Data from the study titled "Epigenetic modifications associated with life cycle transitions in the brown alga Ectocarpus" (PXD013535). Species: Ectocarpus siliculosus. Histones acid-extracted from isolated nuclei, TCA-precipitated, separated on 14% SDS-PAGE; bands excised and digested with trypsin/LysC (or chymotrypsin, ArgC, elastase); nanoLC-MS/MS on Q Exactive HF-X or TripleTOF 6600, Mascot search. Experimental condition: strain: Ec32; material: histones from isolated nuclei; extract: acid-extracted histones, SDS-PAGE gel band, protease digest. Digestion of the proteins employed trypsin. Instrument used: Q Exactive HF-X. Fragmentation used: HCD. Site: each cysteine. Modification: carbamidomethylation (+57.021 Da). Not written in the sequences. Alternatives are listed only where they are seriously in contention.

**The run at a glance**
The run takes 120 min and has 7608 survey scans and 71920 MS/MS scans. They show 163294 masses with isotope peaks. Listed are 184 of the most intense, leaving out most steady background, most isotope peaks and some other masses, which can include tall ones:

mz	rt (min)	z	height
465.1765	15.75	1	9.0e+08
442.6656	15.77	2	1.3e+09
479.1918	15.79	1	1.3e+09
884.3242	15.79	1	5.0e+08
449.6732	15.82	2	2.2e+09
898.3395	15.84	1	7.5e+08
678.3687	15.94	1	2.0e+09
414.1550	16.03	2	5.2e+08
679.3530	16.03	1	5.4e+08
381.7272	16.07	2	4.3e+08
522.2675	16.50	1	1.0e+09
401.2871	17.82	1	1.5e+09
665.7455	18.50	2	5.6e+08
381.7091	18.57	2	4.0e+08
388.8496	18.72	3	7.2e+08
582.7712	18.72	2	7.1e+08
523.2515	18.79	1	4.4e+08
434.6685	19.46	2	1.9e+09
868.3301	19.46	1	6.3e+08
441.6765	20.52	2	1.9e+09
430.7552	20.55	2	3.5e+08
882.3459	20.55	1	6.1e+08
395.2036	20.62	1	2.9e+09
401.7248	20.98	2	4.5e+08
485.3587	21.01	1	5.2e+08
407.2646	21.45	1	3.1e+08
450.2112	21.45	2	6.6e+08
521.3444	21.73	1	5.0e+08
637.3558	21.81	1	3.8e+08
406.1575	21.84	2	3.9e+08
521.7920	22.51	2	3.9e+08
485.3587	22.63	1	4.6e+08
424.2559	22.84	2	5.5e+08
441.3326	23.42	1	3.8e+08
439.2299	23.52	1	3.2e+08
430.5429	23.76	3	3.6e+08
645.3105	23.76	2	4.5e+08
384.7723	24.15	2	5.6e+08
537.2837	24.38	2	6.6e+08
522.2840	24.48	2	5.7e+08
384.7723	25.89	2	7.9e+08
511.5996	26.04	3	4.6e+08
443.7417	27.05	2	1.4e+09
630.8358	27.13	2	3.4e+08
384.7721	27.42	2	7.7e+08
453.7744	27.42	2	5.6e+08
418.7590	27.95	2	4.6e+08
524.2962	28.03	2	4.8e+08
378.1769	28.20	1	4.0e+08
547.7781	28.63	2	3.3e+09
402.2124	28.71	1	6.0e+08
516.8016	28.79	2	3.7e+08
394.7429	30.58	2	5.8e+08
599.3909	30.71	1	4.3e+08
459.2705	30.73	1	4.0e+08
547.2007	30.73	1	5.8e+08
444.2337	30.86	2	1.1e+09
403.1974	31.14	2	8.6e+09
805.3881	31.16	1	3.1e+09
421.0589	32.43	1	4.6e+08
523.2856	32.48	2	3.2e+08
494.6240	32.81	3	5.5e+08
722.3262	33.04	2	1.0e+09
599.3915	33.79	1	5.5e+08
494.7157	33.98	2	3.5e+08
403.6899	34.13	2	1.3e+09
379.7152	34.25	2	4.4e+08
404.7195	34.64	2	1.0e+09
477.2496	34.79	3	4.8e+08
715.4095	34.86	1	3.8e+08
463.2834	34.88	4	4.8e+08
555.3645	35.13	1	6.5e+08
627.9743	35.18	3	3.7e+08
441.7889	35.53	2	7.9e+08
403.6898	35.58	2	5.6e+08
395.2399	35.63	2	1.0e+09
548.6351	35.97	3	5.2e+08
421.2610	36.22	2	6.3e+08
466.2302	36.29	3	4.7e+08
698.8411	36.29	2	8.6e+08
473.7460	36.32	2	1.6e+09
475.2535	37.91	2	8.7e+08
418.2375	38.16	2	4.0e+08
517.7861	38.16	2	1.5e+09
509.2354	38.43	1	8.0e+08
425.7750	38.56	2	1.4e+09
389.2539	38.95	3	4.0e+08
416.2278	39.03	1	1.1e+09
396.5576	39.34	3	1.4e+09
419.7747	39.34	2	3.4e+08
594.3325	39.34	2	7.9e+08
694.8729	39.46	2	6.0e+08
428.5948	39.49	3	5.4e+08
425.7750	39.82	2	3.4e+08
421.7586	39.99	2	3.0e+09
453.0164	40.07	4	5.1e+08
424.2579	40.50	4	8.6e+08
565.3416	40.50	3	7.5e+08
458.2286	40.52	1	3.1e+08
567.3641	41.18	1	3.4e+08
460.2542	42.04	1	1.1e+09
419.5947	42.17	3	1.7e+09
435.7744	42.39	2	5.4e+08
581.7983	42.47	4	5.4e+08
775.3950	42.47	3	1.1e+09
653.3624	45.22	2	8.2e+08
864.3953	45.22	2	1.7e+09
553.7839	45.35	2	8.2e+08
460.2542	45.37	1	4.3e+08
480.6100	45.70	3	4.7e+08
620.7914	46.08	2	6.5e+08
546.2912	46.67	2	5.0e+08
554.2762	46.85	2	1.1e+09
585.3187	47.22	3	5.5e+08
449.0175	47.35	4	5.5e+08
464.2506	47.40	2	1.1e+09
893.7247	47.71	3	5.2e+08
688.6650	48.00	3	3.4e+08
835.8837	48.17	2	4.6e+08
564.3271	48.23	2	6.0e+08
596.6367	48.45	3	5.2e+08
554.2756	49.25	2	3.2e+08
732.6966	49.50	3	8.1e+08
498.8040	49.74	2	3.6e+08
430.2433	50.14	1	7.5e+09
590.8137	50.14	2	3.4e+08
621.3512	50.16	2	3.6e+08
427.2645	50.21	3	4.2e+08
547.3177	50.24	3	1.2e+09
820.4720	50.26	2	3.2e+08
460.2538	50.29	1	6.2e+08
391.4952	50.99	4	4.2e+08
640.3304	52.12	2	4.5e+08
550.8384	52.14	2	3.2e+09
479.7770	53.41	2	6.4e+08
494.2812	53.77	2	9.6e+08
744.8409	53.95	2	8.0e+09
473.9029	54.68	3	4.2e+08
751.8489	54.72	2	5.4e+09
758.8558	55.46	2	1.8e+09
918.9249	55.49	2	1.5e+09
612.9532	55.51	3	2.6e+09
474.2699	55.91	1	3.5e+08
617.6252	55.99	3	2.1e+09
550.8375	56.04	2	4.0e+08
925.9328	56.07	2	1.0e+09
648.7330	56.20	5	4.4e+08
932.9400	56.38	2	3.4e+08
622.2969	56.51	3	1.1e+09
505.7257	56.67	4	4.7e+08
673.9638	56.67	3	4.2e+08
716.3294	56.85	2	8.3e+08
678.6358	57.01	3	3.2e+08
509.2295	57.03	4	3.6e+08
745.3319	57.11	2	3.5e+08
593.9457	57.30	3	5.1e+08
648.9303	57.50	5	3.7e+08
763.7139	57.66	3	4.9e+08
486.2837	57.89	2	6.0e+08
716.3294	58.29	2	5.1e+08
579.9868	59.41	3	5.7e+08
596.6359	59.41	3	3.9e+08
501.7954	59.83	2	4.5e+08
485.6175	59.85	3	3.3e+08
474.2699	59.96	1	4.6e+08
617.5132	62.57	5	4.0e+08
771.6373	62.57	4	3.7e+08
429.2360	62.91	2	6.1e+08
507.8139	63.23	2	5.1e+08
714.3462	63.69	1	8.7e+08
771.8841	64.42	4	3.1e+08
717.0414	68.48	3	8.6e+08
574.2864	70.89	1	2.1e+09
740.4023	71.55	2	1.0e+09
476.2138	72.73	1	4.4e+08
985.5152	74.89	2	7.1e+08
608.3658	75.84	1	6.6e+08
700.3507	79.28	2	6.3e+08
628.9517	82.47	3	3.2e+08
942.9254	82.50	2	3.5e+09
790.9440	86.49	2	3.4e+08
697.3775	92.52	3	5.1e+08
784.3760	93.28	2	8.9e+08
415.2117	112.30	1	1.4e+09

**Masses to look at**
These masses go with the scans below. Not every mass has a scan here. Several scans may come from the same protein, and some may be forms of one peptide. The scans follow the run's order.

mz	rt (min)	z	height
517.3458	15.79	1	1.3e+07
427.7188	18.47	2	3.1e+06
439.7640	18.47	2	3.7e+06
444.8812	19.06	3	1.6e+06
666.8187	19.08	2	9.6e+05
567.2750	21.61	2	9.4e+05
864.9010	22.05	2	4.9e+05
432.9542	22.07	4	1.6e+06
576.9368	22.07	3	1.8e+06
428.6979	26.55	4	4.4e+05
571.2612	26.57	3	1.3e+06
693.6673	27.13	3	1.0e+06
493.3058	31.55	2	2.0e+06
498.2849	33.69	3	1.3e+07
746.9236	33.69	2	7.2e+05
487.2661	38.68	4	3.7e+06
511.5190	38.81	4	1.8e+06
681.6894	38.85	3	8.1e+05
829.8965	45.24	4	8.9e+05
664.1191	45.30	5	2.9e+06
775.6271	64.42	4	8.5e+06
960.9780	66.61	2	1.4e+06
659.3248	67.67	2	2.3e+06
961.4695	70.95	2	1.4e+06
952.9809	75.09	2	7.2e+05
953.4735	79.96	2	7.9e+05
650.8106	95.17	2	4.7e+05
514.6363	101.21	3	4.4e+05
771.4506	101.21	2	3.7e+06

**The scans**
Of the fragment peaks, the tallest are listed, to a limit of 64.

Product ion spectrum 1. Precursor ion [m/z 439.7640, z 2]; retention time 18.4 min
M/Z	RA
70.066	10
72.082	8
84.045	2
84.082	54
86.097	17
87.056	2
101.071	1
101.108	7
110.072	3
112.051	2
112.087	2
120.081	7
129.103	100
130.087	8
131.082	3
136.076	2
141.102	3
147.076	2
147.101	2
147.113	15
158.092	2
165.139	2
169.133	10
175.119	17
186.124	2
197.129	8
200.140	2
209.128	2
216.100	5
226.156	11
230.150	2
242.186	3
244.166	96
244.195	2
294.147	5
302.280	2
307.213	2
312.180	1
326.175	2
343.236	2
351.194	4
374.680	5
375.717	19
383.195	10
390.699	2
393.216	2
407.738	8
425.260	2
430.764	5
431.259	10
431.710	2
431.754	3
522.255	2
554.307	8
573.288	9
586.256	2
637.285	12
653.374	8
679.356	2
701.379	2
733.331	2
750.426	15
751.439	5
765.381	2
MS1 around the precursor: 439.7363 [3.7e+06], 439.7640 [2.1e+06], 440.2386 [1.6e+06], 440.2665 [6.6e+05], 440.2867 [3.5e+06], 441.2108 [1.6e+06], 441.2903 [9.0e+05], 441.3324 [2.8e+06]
Sequences that fit:
1) KPVELHR, very strong, 99%
Marked peaks: y1 175.12 | y2 312.18 | y3 425.26 | y4 554.31 | y5 653.37 | y6 750.43 | y6^2+ 375.72 | b2 226.16 | y1-NH3 158.09 | b2-NH3 209.13 | b3-H2O 307.21 | a1 101.11 | precursor-H2O^2+ 430.76 | Imm-P 70.07 | Imm-V 72.08 | Imm-E-H2O 84.05 | Imm-K-NH3 84.08 | Imm-L/I 86.10 | Imm-H 110.07 | Imm-R-NH3 112.09

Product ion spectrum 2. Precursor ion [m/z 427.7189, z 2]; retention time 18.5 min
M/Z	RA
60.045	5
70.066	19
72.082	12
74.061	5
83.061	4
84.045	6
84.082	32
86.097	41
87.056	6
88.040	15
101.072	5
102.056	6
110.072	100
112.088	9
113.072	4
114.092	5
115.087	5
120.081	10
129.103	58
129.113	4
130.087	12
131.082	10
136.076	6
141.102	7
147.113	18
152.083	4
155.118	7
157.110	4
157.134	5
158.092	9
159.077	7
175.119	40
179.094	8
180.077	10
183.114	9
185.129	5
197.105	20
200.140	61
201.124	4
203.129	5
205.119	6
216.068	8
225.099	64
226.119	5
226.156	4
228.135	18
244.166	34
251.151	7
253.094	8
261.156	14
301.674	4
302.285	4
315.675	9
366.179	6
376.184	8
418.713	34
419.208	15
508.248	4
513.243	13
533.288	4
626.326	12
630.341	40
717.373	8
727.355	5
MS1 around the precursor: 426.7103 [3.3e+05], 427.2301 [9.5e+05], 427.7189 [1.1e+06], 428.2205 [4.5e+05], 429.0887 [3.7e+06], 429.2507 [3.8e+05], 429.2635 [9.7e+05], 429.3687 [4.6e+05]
Sequences that fit:
1) HSPMVQR, very strong, 98%
Marked peaks: y1 175.12 | y4 533.29 | y5 630.34 | y5^2+ 315.68 | y6 717.37 | b2 225.10 | y1-H2O 157.11 | y1-NH3 158.09 | a2 197.11 | precursor-H2O^2+ 418.71 | precursor-NH3^2+ 419.21 | internal VQ-CO 200.14 | internal VQ 228.14 | Imm-S 60.05 | Imm-P 70.07 | Imm-V 72.08 | Imm-Q-NH3 84.05 | Imm-Q 101.07 | Imm-H 110.07 | Imm-R-NH3 112.09 | Imm-R 129.11

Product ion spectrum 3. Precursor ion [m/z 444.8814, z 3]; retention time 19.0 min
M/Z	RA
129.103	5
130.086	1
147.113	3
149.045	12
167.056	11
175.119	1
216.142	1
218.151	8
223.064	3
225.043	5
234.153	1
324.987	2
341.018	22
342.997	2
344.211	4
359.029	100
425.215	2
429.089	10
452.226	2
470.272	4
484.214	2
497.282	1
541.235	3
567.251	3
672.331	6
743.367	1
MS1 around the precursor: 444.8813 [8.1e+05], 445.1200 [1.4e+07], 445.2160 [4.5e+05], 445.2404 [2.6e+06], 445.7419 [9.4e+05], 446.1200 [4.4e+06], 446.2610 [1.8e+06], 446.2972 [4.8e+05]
Sequences that fit:
1) DRPDGPKDGGYR, strong, 90%
Marked peaks: y1 175.12 | y4 452.23 | y5 567.25 | y8^2+ 425.22 | b4 484.21 | b5 541.24

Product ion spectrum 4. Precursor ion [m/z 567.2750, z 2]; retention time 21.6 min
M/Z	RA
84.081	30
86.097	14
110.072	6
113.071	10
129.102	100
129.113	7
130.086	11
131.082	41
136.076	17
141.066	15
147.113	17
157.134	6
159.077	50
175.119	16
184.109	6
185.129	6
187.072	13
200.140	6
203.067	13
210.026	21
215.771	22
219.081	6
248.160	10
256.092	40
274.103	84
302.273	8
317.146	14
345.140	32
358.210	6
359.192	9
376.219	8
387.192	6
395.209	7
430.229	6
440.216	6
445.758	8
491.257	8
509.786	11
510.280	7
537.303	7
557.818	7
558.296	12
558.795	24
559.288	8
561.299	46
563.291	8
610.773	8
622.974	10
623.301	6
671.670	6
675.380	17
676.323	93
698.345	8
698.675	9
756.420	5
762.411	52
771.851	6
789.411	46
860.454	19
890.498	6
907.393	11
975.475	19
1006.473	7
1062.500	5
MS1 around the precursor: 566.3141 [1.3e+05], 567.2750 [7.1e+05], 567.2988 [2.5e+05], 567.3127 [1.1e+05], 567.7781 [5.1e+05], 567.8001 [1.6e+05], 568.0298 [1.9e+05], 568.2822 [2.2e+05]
Sequences that fit:
1) ASDALDGQQTK, very strong, 99%
Marked peaks: y1 147.11 | y2 248.16 | y3 376.22 | y5 561.30 | y6 676.32 | y7 789.41 | y7^2+ 395.21 | y8 860.45 | y9 975.48 | y10 1062.50 | b2 159.08 | b3 274.10 | b4 345.14 | y1-H2O 129.10 | y1-NH3 130.09 | y3-H2O 358.21 | y3-NH3 359.19 | b2-H2O 141.07 | b3-H2O 256.09 | b5-H2O 440.22 | a2 131.08 | a4 317.15 | internal AL-CO 157.13 | internal AL 185.13 | internal DA 187.07 | internal SD 203.07 | Imm-K-NH3 84.08 | Imm-L/I 86.10

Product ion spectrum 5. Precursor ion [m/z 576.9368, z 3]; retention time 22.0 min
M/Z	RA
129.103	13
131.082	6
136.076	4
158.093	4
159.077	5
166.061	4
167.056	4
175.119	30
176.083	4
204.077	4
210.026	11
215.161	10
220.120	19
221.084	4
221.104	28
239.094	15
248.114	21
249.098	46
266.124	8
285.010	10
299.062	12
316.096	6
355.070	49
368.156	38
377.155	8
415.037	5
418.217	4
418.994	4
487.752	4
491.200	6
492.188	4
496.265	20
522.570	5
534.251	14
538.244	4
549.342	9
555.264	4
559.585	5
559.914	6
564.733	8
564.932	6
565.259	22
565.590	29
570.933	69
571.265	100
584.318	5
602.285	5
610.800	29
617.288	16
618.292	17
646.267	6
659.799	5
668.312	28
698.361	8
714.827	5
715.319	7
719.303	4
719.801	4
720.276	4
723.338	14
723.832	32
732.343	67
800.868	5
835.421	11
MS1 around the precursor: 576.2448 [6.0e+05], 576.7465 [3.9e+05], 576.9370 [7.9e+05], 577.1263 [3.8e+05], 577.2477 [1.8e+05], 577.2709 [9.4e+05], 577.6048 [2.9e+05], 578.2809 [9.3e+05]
Sequences that fit:
1) QHQDNDRHNYFVR, very strong, 99%
Marked peaks: y1 175.12 | y4 584.32 | y5 698.36 | y6 835.42 | y6^2+ 418.22 | y7^2+ 496.27 | y9^2+ 610.80 | y10^2+ 668.31 | y11^2+ 732.34 | y12^2+ 800.87 | y12^3+ 534.25 | b2 266.12 | y1-NH3 158.09 | y7-NH3^2+ 487.75 | y9-NH3^2+ 602.29 | y10-NH3^2+ 659.80 | y11-H2O^2+ 723.34 | y11-NH3^2+ 723.83 | b2-H2O 248.11 | b2-NH3 249.10 | b3-NH3 377.16 | b4-H2O 491.20 | b4-NH3 492.19 | b6-H2O 720.28 | b9-NH3^2+ 564.73 | b10-NH3^2+ 646.27 | b11-H2O^2+ 719.30 | b11-NH3^2+ 719.80 | precursor-H2O^3+ 570.93 | precursor-NH3^3+ 571.27 | Imm-Y 136.08

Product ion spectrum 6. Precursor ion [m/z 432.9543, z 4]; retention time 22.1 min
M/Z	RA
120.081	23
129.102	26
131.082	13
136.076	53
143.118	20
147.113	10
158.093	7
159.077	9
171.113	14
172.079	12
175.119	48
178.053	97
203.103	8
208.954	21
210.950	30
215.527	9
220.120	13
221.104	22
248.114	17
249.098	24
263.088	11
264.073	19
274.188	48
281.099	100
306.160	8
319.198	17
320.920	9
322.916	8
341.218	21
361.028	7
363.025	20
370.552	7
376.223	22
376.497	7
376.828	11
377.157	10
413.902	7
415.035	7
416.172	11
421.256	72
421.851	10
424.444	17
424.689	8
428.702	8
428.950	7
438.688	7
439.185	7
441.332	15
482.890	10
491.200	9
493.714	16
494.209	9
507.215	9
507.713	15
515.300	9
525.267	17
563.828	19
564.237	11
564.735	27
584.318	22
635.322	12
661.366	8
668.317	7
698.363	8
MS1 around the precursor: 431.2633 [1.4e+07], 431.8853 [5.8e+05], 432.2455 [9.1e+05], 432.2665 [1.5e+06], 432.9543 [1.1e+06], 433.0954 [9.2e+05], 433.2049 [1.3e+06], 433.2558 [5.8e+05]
The same neutral mass as scan 5, in a different charge state and at about the same time. Shared peaks include that scan's y1, y4, y5 and y10^2+.
Sequences that fit:
1) QHQDNDRHNYFVR, very strong, 99%
Marked peaks: y1 175.12 | y2 274.19 | y3 421.26 | y4 584.32 | y5 698.36 | y10^2+ 668.32 | y1-NH3 158.09 | b2-H2O 248.11 | b2-NH3 249.10 | b3-NH3 377.16 | b4-H2O 491.20 | b7-H2O^2+ 438.69 | b7-NH3^2+ 439.19 | b8-H2O^2+ 507.22 | b8-NH3^2+ 507.71 | b9-H2O^2+ 564.24 | b9-NH3^2+ 564.74 | precursor-NH3^4+ 428.70 | Imm-F 120.08 | Imm-Y 136.08 | precursor-NH3^4+ 13C 428.95

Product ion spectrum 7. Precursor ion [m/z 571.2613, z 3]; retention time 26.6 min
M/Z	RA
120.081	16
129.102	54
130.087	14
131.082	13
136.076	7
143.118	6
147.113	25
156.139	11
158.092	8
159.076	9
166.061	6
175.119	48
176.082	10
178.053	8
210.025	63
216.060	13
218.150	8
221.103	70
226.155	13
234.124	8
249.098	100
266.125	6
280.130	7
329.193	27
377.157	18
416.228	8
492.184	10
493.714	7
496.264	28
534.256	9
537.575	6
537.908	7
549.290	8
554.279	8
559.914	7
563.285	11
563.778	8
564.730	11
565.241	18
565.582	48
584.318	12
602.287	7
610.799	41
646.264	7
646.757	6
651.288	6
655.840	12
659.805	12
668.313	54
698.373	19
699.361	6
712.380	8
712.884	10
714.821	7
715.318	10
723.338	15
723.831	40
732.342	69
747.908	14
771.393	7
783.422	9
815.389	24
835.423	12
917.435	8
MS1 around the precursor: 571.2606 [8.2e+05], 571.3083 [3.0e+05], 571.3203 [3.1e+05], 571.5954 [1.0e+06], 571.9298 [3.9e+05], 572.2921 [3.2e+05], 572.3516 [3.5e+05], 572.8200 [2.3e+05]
Against scan 6, the neutral mass is about 17.03 Da lighter. Recurring here: scan 6's y1, y4 and y10^2+.
Sequences that fit:
1) (pyro)-QHQDNDRHNYFVR, very strong, 99%
Marked peaks: y1 175.12 | y4 584.32 | y6 835.42 | y7^2+ 496.26 | y9^2+ 610.80 | y10^2+ 668.31 | y11^2+ 732.34 | b2 249.10 | b3 377.16 | b4 492.18 | b9^2+ 564.73 | b10^2+ 646.26 | y1-NH3 158.09 | y9-NH3^2+ 602.29 | y10-NH3^2+ 659.81 | y11-H2O^2+ 723.34 | y11-NH3^2+ 723.83 | a2 221.10 | precursor-NH3^3+ 565.58 | internal HQ 266.13 | Imm-F 120.08 | Imm-Y 136.08

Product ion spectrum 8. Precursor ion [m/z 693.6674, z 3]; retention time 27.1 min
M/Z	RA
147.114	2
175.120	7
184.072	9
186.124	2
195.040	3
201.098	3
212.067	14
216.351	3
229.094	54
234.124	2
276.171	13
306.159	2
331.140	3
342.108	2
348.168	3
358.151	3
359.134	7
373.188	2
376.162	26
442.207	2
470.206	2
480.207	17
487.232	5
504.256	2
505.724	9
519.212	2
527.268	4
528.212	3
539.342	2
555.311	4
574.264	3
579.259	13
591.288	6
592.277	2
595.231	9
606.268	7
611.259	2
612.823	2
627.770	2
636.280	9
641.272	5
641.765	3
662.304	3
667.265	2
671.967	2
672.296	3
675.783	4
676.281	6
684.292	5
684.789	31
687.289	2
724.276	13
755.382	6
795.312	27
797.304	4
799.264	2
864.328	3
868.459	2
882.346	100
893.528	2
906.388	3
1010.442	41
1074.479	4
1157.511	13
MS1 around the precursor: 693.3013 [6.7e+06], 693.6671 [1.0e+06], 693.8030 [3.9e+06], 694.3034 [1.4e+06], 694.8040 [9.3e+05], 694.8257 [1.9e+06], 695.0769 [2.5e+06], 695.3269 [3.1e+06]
Sequences that fit:
1) TEVERDNTEHILDHQSR, moderate, 80%
Marked peaks: y1 175.12 | y4 527.27 | y6 755.38 | y7 868.46 | b9 1074.48 | b10^2+ 606.27 | y3-NH3 373.19

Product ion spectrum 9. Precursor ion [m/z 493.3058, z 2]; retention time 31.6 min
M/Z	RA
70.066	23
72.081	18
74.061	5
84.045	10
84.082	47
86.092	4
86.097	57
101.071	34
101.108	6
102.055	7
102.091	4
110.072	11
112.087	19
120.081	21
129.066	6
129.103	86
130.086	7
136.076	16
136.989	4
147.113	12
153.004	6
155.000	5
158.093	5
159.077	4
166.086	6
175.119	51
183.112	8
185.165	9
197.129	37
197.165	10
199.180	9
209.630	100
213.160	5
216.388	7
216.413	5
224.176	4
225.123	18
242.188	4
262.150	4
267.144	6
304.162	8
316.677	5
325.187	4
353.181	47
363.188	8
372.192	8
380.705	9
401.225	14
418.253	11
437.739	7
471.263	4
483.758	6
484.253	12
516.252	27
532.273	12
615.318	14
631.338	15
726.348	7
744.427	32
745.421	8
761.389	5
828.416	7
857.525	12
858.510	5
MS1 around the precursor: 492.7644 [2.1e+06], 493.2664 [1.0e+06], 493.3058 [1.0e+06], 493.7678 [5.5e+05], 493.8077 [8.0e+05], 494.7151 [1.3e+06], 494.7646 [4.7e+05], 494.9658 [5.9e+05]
Sequences that fit:
1) KLLVVEER, very strong, 99%
Marked peaks: y1 175.12 | y2 304.16 | y4 532.27 | y5 631.34 | y6 744.43 | b2 242.19 | y1-NH3 158.09 | b2-H2O 224.18 | a1 101.11 | Imm-V 72.08 | Imm-E-H2O 84.05 | Imm-K-NH3 84.08 | Imm-L/I 86.10 | Imm-E 102.06 | Imm-R-NH3 112.09

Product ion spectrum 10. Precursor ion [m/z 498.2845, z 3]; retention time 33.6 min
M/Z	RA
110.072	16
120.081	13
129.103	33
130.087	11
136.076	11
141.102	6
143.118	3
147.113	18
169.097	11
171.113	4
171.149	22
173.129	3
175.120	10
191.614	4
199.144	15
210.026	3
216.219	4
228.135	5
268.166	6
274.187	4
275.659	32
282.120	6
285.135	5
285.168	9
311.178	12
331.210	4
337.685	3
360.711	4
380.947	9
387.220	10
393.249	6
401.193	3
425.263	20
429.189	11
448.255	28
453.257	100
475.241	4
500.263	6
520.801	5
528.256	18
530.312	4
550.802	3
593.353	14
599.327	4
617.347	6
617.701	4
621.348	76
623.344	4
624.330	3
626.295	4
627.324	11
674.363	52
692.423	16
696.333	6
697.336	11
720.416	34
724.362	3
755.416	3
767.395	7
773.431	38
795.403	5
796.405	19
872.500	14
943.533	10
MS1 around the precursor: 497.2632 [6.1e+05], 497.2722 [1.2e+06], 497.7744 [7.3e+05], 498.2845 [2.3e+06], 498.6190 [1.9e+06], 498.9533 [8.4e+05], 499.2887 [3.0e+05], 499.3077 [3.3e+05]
Sequences that fit:
1) RGAPAPAVVGSHFVK, very strong, 99%
Marked peaks: y1 147.11 | y3 393.25 | y4 530.31 | y5 617.35 | y6 674.36 | y6^2+ 337.69 | y7 773.43 | y7^2+ 387.22 | y8 872.50 | y9 943.53 | y10^2+ 520.80 | b3 285.17 | b4^2+ 191.61 | b5 453.26 | b6^2+ 275.66 | b7 621.35 | b7^2+ 311.18 | b8 720.42 | b8^2+ 360.71 | b12^2+ 550.80 | y1-H2O 129.10 | y1-NH3 130.09 | y5-H2O 599.33 | y7-H2O 755.42 | a5 425.26 | a7 593.35 | a8 692.42 | internal AP-CO 141.10 | internal AV-CO 143.12 | internal AP 169.10 | internal AV 171.11 | internal VV-CO 171.15 | internal VV 199.14 | internal PAV 268.17 | internal GSH 282.12 | internal HF 285.14 | internal GSHF 429.19 | Imm-H 110.07 | Imm-F 120.08

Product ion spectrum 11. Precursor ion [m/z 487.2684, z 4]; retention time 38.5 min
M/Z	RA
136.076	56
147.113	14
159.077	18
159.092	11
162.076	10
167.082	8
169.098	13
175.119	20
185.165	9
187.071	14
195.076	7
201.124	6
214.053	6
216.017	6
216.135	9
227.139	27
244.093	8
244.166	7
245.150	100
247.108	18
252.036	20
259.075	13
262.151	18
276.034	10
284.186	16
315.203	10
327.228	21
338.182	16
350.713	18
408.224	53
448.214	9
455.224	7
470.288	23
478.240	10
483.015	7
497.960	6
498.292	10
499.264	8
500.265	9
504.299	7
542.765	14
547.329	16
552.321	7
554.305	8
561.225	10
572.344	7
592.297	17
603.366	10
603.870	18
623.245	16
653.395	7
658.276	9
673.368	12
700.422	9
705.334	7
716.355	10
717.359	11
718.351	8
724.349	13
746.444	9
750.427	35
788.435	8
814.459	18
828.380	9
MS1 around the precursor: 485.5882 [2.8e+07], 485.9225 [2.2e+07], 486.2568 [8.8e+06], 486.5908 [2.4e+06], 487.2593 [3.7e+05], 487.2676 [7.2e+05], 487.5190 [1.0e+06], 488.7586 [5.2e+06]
Against scan 1, the neutral mass is about 1067.53 Da heavier. Recurring here: that scan's y1, y4 and y6.
Sequences that fit:
1) QYYGEVLSKKPVELHR, very strong, 99%
Marked peaks: y1 175.12 | y4 554.31 | y6 750.43 | y9^2+ 547.33 | y10^2+ 603.87 | y13^3+ 497.96 | b5-H2O 623.25 | precursor-NH3^4+ 483.02 | Imm-Y 136.08 | y13^3+ 13C 498.29

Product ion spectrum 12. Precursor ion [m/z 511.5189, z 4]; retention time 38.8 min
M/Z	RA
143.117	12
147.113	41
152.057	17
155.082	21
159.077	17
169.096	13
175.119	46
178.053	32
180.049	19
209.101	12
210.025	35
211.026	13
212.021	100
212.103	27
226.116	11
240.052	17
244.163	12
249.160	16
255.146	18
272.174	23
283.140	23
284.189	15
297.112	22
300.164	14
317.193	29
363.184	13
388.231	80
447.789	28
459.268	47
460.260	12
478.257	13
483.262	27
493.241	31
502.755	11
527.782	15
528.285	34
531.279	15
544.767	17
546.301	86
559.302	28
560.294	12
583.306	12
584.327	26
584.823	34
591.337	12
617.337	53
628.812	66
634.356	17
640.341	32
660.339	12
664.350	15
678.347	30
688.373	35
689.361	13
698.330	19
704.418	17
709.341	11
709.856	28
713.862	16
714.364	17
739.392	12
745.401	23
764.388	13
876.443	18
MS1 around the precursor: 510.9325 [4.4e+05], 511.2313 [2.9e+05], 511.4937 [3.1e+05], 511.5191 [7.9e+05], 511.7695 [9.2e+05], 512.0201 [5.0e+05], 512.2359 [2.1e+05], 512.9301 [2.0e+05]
Sequences that fit:
1) GPGAYIPHHASPAVAASAAAAR, very strong, 99%
Marked peaks: y1 175.12 | y3 317.19 | y4 388.23 | y5 459.27 | y6 546.30 | y7 617.34 | y8 688.37 | b2 155.08 | b3 212.10 | b4 283.14 | b11^2+ 544.77 | b13^2+ 628.81 | b14^2+ 678.35 | b15^2+ 713.86 | y3-NH3 300.16 | y6-H2O 528.29 | a4 255.15 | b15^2+ 13C 714.36

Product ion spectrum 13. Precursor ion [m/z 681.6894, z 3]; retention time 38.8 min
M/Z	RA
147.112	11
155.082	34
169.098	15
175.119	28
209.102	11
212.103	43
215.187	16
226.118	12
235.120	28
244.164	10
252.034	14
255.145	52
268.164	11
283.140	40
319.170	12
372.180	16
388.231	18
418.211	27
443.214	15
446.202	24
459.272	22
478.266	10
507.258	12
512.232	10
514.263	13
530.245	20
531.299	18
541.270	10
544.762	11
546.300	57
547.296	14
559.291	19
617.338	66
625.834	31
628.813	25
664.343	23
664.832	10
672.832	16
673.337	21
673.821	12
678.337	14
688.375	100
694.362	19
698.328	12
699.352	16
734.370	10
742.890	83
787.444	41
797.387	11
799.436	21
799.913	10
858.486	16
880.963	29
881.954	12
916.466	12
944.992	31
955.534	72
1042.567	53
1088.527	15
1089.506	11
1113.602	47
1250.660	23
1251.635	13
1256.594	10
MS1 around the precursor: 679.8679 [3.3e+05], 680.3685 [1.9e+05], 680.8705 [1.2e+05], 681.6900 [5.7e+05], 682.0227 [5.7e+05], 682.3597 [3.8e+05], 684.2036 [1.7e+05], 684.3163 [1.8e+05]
Same neutral mass as scan 12, in a different charge state and at about the same time. Shared peaks include scan 12's b11^2+, b13^2+, y1, y4, y5, y6, y7 and y8.
Sequences that fit:
1) GPGAYIPHHASPAVAASAAAAR, very strong, 99%
Marked peaks: y1 175.12 | y4 388.23 | y5 459.27 | y6 546.30 | y7 617.34 | y8 688.38 | y9 787.44 | y10 858.49 | y11 955.53 | y11^2+ 478.27 | y12 1042.57 | y13 1113.60 | y14 1250.66 | y14^2+ 625.83 | y15^2+ 694.36 | y16^2+ 742.89 | y17^2+ 799.44 | y18^2+ 880.96 | y20^2+ 944.99 | b2 155.08 | b3 212.10 | b4 283.14 | b5 446.20 | b6 559.29 | b11 1088.53 | b11^2+ 544.76 | b13^2+ 628.81 | y16-NH3^2+ 734.37 | a4 255.15 | a5 418.21 | internal PA 169.10 | internal HA 209.10 | internal PGA 226.12 | internal PH 235.12 | internal PAV 268.16 | internal PHH 372.18 | internal PHHA 443.21 | internal PHHAS 530.25

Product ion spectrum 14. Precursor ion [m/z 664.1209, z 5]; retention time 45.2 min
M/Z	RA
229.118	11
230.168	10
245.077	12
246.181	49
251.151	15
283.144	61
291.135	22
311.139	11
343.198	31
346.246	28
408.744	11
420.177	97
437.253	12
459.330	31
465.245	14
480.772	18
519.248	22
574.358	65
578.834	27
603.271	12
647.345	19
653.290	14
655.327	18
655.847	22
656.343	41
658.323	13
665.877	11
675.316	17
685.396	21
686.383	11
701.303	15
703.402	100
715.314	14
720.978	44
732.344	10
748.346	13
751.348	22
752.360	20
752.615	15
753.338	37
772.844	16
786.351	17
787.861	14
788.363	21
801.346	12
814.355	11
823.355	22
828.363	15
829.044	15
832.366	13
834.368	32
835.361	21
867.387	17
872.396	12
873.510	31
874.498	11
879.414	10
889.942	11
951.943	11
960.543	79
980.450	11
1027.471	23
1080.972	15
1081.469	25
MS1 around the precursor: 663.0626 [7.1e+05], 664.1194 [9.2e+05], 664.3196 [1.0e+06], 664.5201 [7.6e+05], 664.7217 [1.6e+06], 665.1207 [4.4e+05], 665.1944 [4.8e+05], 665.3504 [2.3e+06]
Sequences that fit:
1) FYK(me)DESTFCHASGTKEEEPVSGLEDIKAK, strong, 85%
Marked peaks: y3 346.25 | y4 459.33 | y4^2+ 230.17 | y5 574.36 | y6 703.40 | y7^2+ 408.74 | y8 873.51 | y8^2+ 437.25 | y9 960.54 | y9^2+ 480.77 | y11^2+ 578.83 | b2 311.14 | b14^2+ 823.36 | b18^2+ 1080.97 | b18^3+ 720.98 | b19^3+ 753.34 | b20^3+ 786.35 | b22^3+ 834.37 | y6-H2O 685.40 | y6-NH3 686.38 | y6-H2O^2+ 343.20 | b7-H2O 867.39 | b14-H2O^2+ 814.36 | a2 283.14 | internal DI 229.12 | internal DE 245.08 | b18^2+ 13C 1081.47

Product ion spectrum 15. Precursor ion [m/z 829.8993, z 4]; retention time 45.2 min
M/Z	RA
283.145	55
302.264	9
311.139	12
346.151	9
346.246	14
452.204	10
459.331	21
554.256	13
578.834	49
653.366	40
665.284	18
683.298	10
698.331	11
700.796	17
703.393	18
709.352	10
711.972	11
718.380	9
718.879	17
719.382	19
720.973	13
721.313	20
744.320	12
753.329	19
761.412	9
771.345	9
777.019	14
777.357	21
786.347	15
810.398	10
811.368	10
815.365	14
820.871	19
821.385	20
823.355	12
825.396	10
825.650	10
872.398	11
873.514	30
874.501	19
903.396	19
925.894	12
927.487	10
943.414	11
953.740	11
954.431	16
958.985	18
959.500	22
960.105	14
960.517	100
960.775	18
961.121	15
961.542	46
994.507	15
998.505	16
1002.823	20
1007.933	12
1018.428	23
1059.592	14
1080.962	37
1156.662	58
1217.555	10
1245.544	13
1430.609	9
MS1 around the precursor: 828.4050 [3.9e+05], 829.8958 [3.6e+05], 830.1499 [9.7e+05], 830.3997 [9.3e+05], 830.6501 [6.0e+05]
The same neutral mass as scan 14, at another charge and at about the same time. Shared peaks include that scan's b18^3+, b19^3+, b20^3+, y3, y4, y6, y8 and y11^2+.
Sequences that fit:
1) FYK(me)DESTFCHASGTKEEEPVSGLEDIKAK, strong, 90%
Marked peaks: y3 346.25 | y4 459.33 | y6 703.39 | y8 873.51 | y9 960.52 | y10 1059.59 | y11 1156.66 | y11^2+ 578.83 | y18^2+ 958.99 | y19^2+ 994.51 | y27^3+ 1002.82 | b2 311.14 | b10^2+ 665.28 | b11^2+ 700.80 | b12^2+ 744.32 | b14^2+ 823.36 | b18^2+ 1080.96 | b18^3+ 720.97 | b19^3+ 753.33 | b20^3+ 786.35 | b21^3+ 815.37 | b16-NH3^2+ 943.41 | b17-NH3^2+ 1007.93 | a2 283.15 | precursor-H2O^4+ 825.40 | precursor-NH3^4+ 825.65 | b18^3+ 13C 721.31

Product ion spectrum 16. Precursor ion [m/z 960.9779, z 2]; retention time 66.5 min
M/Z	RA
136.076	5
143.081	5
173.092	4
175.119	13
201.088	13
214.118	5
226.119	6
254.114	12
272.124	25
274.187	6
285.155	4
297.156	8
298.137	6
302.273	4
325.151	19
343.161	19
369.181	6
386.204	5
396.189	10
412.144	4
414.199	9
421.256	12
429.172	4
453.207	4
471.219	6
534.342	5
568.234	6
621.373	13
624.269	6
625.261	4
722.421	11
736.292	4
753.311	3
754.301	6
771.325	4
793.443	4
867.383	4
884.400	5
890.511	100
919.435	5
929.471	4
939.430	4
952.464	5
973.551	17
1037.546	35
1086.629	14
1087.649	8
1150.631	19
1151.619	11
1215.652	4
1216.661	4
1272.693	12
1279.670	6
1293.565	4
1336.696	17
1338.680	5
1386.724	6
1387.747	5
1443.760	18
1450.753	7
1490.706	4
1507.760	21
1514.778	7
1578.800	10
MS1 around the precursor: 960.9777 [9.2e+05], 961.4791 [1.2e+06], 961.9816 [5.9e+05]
Sequences that fit:
1) EAAAAGNGEIM(ox)PATSLFVR, very strong, 99%
Marked peaks: y1 175.12 | y2 274.19 | y3 421.26 | y4 534.34 | y5 621.37 | y6 722.42 | y8 890.51 | y9 1037.55 | y10 1150.63 | y11 1279.67 | y12 1336.70 | y14 1507.76 | y15 1578.80 | b2 201.09 | b3 272.12 | b4 343.16 | b5 414.20 | b6 471.22 | b9 771.33 | y9-CH4SO 973.55 | y10-CH4SO 1086.63 | y12-CH4SO 1272.69 | y14-CH4SO 1443.76 | b3-H2O 254.11 | b4-H2O 325.15 | b5-H2O 396.19 | b6-H2O 453.21 | b7-NH3 568.23 | b8-H2O 624.27 | b8-NH3 625.26 | b9-H2O 753.31 | b9-NH3 754.30 | b10-NH3 867.38 | a2 173.09 | a5 386.20 | precursor-NH3^2+ 952.46 | internal AA 143.08 | internal AAA 214.12 | internal AAAA 285.16

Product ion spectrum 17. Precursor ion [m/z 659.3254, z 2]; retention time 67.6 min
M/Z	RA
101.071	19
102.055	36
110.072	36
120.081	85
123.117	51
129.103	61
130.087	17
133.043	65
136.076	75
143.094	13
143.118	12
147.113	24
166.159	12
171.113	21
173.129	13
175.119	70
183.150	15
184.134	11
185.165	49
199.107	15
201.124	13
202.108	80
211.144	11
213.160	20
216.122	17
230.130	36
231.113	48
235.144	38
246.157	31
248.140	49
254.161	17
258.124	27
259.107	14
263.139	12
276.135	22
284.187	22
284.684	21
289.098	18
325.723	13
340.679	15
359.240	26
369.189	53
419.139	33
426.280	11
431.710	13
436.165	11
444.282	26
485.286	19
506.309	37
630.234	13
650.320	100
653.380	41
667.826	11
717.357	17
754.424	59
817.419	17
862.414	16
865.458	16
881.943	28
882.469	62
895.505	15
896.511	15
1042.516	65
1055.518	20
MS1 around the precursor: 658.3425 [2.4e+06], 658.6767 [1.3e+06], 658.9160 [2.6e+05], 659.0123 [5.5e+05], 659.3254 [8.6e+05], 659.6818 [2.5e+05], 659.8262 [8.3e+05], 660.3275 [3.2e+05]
Sequences that fit:
1) QFCQTFFLAR, very strong, 99%
Marked peaks: y1 175.12 | y2 246.16 | y3 359.24 | y4 506.31 | y5 653.38 | y6 754.42 | y8 1042.52 | b2 276.14 | b3 436.17 | y7-NH3 865.46 | b2-H2O 258.12 | b2-NH3 259.11 | b3-NH3 419.14 | a1 101.07 | a2 248.14 | precursor-H2O^2+ 650.32 | Imm-F 120.08 | Imm-C(cam) 133.04

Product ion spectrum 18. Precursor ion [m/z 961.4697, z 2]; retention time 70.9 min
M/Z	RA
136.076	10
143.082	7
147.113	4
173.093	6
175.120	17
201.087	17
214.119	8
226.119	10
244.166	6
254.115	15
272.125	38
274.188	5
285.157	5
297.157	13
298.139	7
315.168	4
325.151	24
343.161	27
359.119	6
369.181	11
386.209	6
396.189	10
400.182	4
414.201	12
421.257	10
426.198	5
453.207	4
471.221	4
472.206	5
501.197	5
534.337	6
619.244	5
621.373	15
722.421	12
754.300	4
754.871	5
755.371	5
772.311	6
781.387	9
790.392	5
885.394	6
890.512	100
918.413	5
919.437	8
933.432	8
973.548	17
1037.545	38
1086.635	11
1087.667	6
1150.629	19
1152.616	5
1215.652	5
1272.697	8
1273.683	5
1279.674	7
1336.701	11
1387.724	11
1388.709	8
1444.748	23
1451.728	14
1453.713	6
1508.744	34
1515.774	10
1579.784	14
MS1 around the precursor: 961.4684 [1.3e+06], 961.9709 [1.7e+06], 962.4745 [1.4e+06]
Relative to scan 16, the neutral mass is about 0.98 Da heavier. Shared peaks include that scan's y4, y5, y6, y8, y9, y10, y11 and y12. Shifted by that mass: scan 16's b9 to 772.31, y14 to 1508.74, y15 to 1579.78.
Sequences that fit:
1) EAAAAGN(deam)GEIM(ox)PATSLFVR, very strong, 99%
Marked peaks: y1 175.12 | y2 274.19 | y3 421.26 | y4 534.34 | y5 621.37 | y6 722.42 | y8 890.51 | y9 1037.55 | y10 1150.63 | y11 1279.67 | y12 1336.70 | y13 1451.73 | y14 1508.74 | y14^2+ 754.87 | y15 1579.78 | y15^2+ 790.39 | b2 201.09 | b3 272.13 | b4 343.16 | b5 414.20 | b6 471.22 | b9 772.31 | b10 885.39 | y9-CH4SO 973.55 | y10-CH4SO 1086.64 | y12-CH4SO 1272.70 | y13-CH4SO 1387.72 | y14-CH4SO 1444.75 | y15-CH4SO 1515.77 | y15-H2O^2+ 781.39 | b3-H2O 254.12 | b4-H2O 325.15 | b5-H2O 396.19 | b6-H2O 453.21 | b9-H2O 754.30 | a2 173.09 | a4 315.17 | internal AA 143.08 | internal AAA 214.12 | internal AAAA 285.16 | internal GN(deam)GE 359.12 | y14^2+ 13C 755.37

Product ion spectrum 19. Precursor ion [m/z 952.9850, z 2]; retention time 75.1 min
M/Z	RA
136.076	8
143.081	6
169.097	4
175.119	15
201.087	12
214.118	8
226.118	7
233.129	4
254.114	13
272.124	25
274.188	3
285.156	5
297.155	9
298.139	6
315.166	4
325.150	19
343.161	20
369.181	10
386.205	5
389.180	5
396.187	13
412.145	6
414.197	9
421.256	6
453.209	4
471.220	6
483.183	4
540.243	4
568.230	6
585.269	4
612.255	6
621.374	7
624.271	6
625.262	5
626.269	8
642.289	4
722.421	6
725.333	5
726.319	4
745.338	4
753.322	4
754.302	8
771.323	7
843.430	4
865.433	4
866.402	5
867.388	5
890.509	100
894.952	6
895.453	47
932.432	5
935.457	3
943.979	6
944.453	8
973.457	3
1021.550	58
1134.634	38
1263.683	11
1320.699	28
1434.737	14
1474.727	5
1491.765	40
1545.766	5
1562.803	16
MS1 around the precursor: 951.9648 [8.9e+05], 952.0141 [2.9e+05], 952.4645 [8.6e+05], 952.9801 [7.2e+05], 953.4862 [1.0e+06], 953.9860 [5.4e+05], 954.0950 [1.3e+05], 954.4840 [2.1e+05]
Compared with scan 16, this peptide measures about 15.99 Da lighter. Shared peaks include scan 16's b6, b9, y1, y2, y3, y5, y6 and y8. Shifted by that mass: that scan's y9 to 1021.55, y10 to 1134.63, y11 to 1263.68, y12 to 1320.70, y14 to 1491.77.
Sequences that fit:
1) EAAAAGNGEIMPATSLFVR, very strong, 99%
Marked peaks: y1 175.12 | y2 274.19 | y3 421.26 | y5 621.37 | y6 722.42 | y8 890.51 | y9 1021.55 | y10 1134.63 | y11 1263.68 | y12 1320.70 | y13 1434.74 | y14 1491.77 | y15 1562.80 | b2 201.09 | b3 272.12 | b4 343.16 | b5 414.20 | b6 471.22 | b8 642.29 | b9 771.32 | y14-NH3 1474.73 | y15-NH3 1545.77 | b3-H2O 254.11 | b4-H2O 325.15 | b5-H2O 396.19 | b6-H2O 453.21 | b8-H2O 624.27 | b8-NH3 625.26 | b9-H2O 753.32 | b9-NH3 754.30 | b10-H2O 866.40 | b10-NH3 867.39 | a4 315.17 | a5 386.21 | precursor-H2O^2+ 943.98 | internal AA 143.08 | internal PA 169.10 | internal AAA 214.12 | internal AAAA 285.16

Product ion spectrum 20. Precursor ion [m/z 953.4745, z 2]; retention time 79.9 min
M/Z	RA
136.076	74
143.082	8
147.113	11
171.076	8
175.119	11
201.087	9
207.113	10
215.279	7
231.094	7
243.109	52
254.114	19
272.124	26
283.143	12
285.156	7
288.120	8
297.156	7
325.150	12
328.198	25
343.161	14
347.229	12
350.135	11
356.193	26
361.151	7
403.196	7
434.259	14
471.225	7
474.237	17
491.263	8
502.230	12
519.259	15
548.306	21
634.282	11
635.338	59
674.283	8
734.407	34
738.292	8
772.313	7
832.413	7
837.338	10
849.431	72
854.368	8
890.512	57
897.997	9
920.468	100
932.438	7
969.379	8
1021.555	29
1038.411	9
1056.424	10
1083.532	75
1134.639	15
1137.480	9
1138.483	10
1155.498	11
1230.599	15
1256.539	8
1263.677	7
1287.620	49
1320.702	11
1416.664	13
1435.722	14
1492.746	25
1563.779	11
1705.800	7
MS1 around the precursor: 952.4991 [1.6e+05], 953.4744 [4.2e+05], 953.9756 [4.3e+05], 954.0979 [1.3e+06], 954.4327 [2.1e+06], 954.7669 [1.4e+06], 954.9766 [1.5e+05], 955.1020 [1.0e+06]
Compared with scan 19, the neutral mass is about 0.98 Da heavier. Recurring here: scan 19's b4, b6, y1, y8, y9, y10, y11 and y12. Moved by the same mass: that scan's b9 to 772.31, y13 to 1435.72, y14 to 1492.75, y15 to 1563.78.
Sequences that fit:
1) EAAAAGN(deam)GEIMPATSLFVR, very strong, 99%
Marked peaks: y1 175.12 | y8 890.51 | y9 1021.56 | y10 1134.64 | y11 1263.68 | y12 1320.70 | y13 1435.72 | y14 1492.75 | y15 1563.78 | b2 201.09 | b3 272.12 | b4 343.16 | b6 471.23 | b9 772.31 | b3-H2O 254.11 | b4-H2O 325.15 | internal AAAA 285.16

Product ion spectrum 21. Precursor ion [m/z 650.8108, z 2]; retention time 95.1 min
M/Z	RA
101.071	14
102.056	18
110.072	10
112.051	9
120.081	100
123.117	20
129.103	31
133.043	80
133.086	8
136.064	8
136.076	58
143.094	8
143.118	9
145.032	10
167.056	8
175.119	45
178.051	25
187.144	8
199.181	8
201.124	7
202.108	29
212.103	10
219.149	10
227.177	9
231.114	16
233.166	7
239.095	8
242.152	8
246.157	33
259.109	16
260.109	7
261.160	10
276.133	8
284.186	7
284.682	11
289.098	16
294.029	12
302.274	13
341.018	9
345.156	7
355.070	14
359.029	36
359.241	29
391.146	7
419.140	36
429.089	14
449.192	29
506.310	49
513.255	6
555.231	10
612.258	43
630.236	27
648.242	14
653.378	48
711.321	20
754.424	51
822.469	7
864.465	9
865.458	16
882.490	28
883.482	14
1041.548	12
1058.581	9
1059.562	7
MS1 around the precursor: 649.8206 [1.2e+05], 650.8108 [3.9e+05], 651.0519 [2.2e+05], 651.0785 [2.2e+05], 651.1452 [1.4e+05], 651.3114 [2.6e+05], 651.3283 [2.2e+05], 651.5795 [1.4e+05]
Relative to scan 17, the neutral mass is about 17.03 Da lighter. Shared peaks include scan 17's y1, y2, y3, y4, y5 and y6. Moved by the same mass: that scan's b2 to 259.11, b3 to 419.14.
Sequences that fit:
1) (pyro)-QFCQTFFLAR, very strong, 99%
Marked peaks: y1 175.12 | y2 246.16 | y3 359.24 | y4 506.31 | y5 653.38 | y6 754.42 | y7 882.49 | b2 259.11 | b3 419.14 | b5 648.24 | y7-H2O 864.47 | y7-NH3 865.46 | y8-NH3^2+ 513.26 | b5-H2O 630.24 | a2 231.11 | a3 391.15 | internal FL-CO 233.17 | internal FL 261.16 | internal CQ 289.10 | Imm-Q 101.07 | Imm-F 120.08 | Imm-C(cam) 133.04

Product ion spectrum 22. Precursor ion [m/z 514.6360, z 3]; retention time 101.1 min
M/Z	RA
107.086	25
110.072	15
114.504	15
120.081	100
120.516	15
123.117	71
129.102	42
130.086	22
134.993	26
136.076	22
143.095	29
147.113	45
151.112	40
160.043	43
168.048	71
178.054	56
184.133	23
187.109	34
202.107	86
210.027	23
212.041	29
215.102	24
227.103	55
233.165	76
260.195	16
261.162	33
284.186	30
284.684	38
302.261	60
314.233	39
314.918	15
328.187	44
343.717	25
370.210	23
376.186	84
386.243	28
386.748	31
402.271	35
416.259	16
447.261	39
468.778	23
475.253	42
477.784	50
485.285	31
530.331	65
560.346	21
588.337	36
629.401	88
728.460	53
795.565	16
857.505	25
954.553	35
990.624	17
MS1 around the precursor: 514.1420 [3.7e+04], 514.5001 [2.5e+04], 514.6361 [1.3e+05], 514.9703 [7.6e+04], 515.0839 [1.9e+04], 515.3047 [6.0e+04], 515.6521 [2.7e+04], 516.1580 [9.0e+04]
Sequences that fit:
1) FLDVLPEVVQAALK, very strong, 99%
Marked peaks: y1 147.11 | y2 260.20 | y4 402.27 | y5 530.33 | y6 629.40 | y7 728.46 | y8 857.51 | y9 954.55 | y9^2+ 477.78 | b2 261.16 | b3 376.19 | b4 475.25 | b5 588.34 | y1-H2O 129.10 | y1-NH3 130.09 | y9-H2O^2+ 468.78 | a2 233.17 | a4 447.26 | a5 560.35 | internal DV-CO 187.11 | internal DV 215.10 | internal PE 227.10 | internal LDV 328.19 | internal VQAA 370.21 | Imm-F 120.08

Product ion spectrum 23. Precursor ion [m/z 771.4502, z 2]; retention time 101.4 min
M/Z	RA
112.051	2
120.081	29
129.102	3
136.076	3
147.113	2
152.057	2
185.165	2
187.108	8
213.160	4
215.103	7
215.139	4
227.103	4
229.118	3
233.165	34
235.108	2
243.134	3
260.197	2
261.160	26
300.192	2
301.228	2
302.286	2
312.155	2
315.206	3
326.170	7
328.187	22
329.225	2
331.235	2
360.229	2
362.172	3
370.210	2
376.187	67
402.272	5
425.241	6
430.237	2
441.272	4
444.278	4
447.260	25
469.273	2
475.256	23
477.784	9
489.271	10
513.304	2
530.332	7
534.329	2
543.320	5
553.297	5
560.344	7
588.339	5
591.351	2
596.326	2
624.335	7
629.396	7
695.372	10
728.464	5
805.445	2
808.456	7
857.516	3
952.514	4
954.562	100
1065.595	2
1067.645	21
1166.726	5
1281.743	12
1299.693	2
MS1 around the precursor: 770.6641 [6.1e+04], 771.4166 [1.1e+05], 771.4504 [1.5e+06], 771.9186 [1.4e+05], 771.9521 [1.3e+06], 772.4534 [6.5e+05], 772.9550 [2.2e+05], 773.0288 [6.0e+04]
Same neutral mass as scan 22, at another charge and at about the same time. The peaks in common include that scan's y2, y4, y5, y6, y7, y8, y9 and y9^2+.
Sequences that fit:
1) FLDVLPEVVQAALK, very strong, 99%
Marked peaks: y1 147.11 | y2 260.20 | y3 331.24 | y4 402.27 | y5 530.33 | y6 629.40 | y7 728.46 | y8 857.52 | y9 954.56 | y9^2+ 477.78 | y10 1067.65 | y10^2+ 534.33 | y11 1166.73 | y12 1281.74 | b2 261.16 | b3 376.19 | b4 475.26 | b5 588.34 | y1-H2O 129.10 | y5-NH3 513.30 | y9-NH3^2+ 469.27 | a2 233.17 | a4 447.26 | a5 560.34 | internal VL-CO 185.17 | internal DV-CO 187.11 | internal VL 213.16 | internal DV 215.10 | internal PE 227.10 | internal LD 229.12 | internal PEV 326.17 | internal LDV 328.19 | internal VQAA 370.21 | internal DVLP 425.24 | internal LDVL 441.27 | internal PEVVQ 553.30 | internal PEVVQA 624.34 | Imm-F 120.08
Probable co-eluting peptide: LESFIFDVFPLSK [z=2] - b2 243.13 | y5 591.35 | y7 805.45 | y8 952.51 | y9 1065.60 | y11 1299.69

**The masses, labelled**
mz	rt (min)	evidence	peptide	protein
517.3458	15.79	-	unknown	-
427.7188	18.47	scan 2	HSPMVQR	Uncharacterized protein (D7FJI2)
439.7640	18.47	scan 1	KPVELHR	Uncharacterized protein (D7FJI2)
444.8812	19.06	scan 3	DRPDGPKDGGYR	Uncharacterized protein (D7FJI2)
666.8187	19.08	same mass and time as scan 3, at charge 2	DRPDGPKDGGYR	Uncharacterized protein (D7FJI2)
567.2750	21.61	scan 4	ASDALDGQQTK	SNR15
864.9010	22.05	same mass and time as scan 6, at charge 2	QHQDNDRHNYFVR	Uncharacterized protein (D7FJI2)
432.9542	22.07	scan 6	QHQDNDRHNYFVR	Uncharacterized protein (D7FJI2)
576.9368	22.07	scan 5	QHQDNDRHNYFVR	Uncharacterized protein (D7FJI2)
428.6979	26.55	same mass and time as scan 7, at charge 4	(pyro)-QHQDNDRHNYFVR	Uncharacterized protein (D7FJI2)
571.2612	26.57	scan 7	(pyro)-QHQDNDRHNYFVR	Uncharacterized protein (D7FJI2)
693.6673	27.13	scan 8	TEVERDNTEHILDHQSR (uncertain)	SNR15, if the peptide is right
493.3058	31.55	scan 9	KLLVVEER	Uncharacterized protein (D7FJI2)
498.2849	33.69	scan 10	RGAPAPAVVGSHFVK	Uncharacterized protein (D7FJI2)
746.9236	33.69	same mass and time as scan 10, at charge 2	RGAPAPAVVGSHFVK	Uncharacterized protein (D7FJI2)
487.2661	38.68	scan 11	QYYGEVLSKKPVELHR	Uncharacterized protein (D7FJI2)
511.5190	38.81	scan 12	GPGAYIPHHASPAVAASAAAAR	Uncharacterized protein (D7FJI2)
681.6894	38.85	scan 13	GPGAYIPHHASPAVAASAAAAR	Uncharacterized protein (D7FJI2)
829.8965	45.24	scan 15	FYK(me)DESTFCHASGTKEEEPVSGLEDIKAK	Uncharacterized protein (D7FJI2)
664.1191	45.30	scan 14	FYK(me)DESTFCHASGTKEEEPVSGLEDIKAK	Uncharacterized protein (D7FJI2)
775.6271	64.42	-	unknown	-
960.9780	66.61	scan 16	EAAAAGNGEIM(ox)PATSLFVR	Uncharacterized protein (D7FJI2)
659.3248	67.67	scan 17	QFCQTFFLAR	Uncharacterized protein (D7FJI2)
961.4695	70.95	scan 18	EAAAAGN(deam)GEIM(ox)PATSLFVR	Uncharacterized protein (D7FJI2)
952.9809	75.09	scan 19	EAAAAGNGEIMPATSLFVR	Uncharacterized protein (D7FJI2)
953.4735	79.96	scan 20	EAAAAGN(deam)GEIMPATSLFVR	Uncharacterized protein (D7FJI2)
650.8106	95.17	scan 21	(pyro)-QFCQTFFLAR	Uncharacterized protein (D7FJI2)
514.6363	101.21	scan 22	FLDVLPEVVQAALK	Uncharacterized protein (D7FJI2)
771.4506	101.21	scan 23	FLDVLPEVVQAALK	Uncharacterized protein (D7FJI2)

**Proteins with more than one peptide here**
- Scans 1, 2, 3, 5, 6, 7, 9, 10, 11, 12, 13, 14, 15, 16, 17, 18, 19, 20, 21, 22 and 23: 12 peptides of Uncharacterized protein (Esi_0134_0019, D7FJI2). These scans cover residues 5-64, 109-131, 137-150, 411-451, 508-522 and 562-573 of its 580 residues.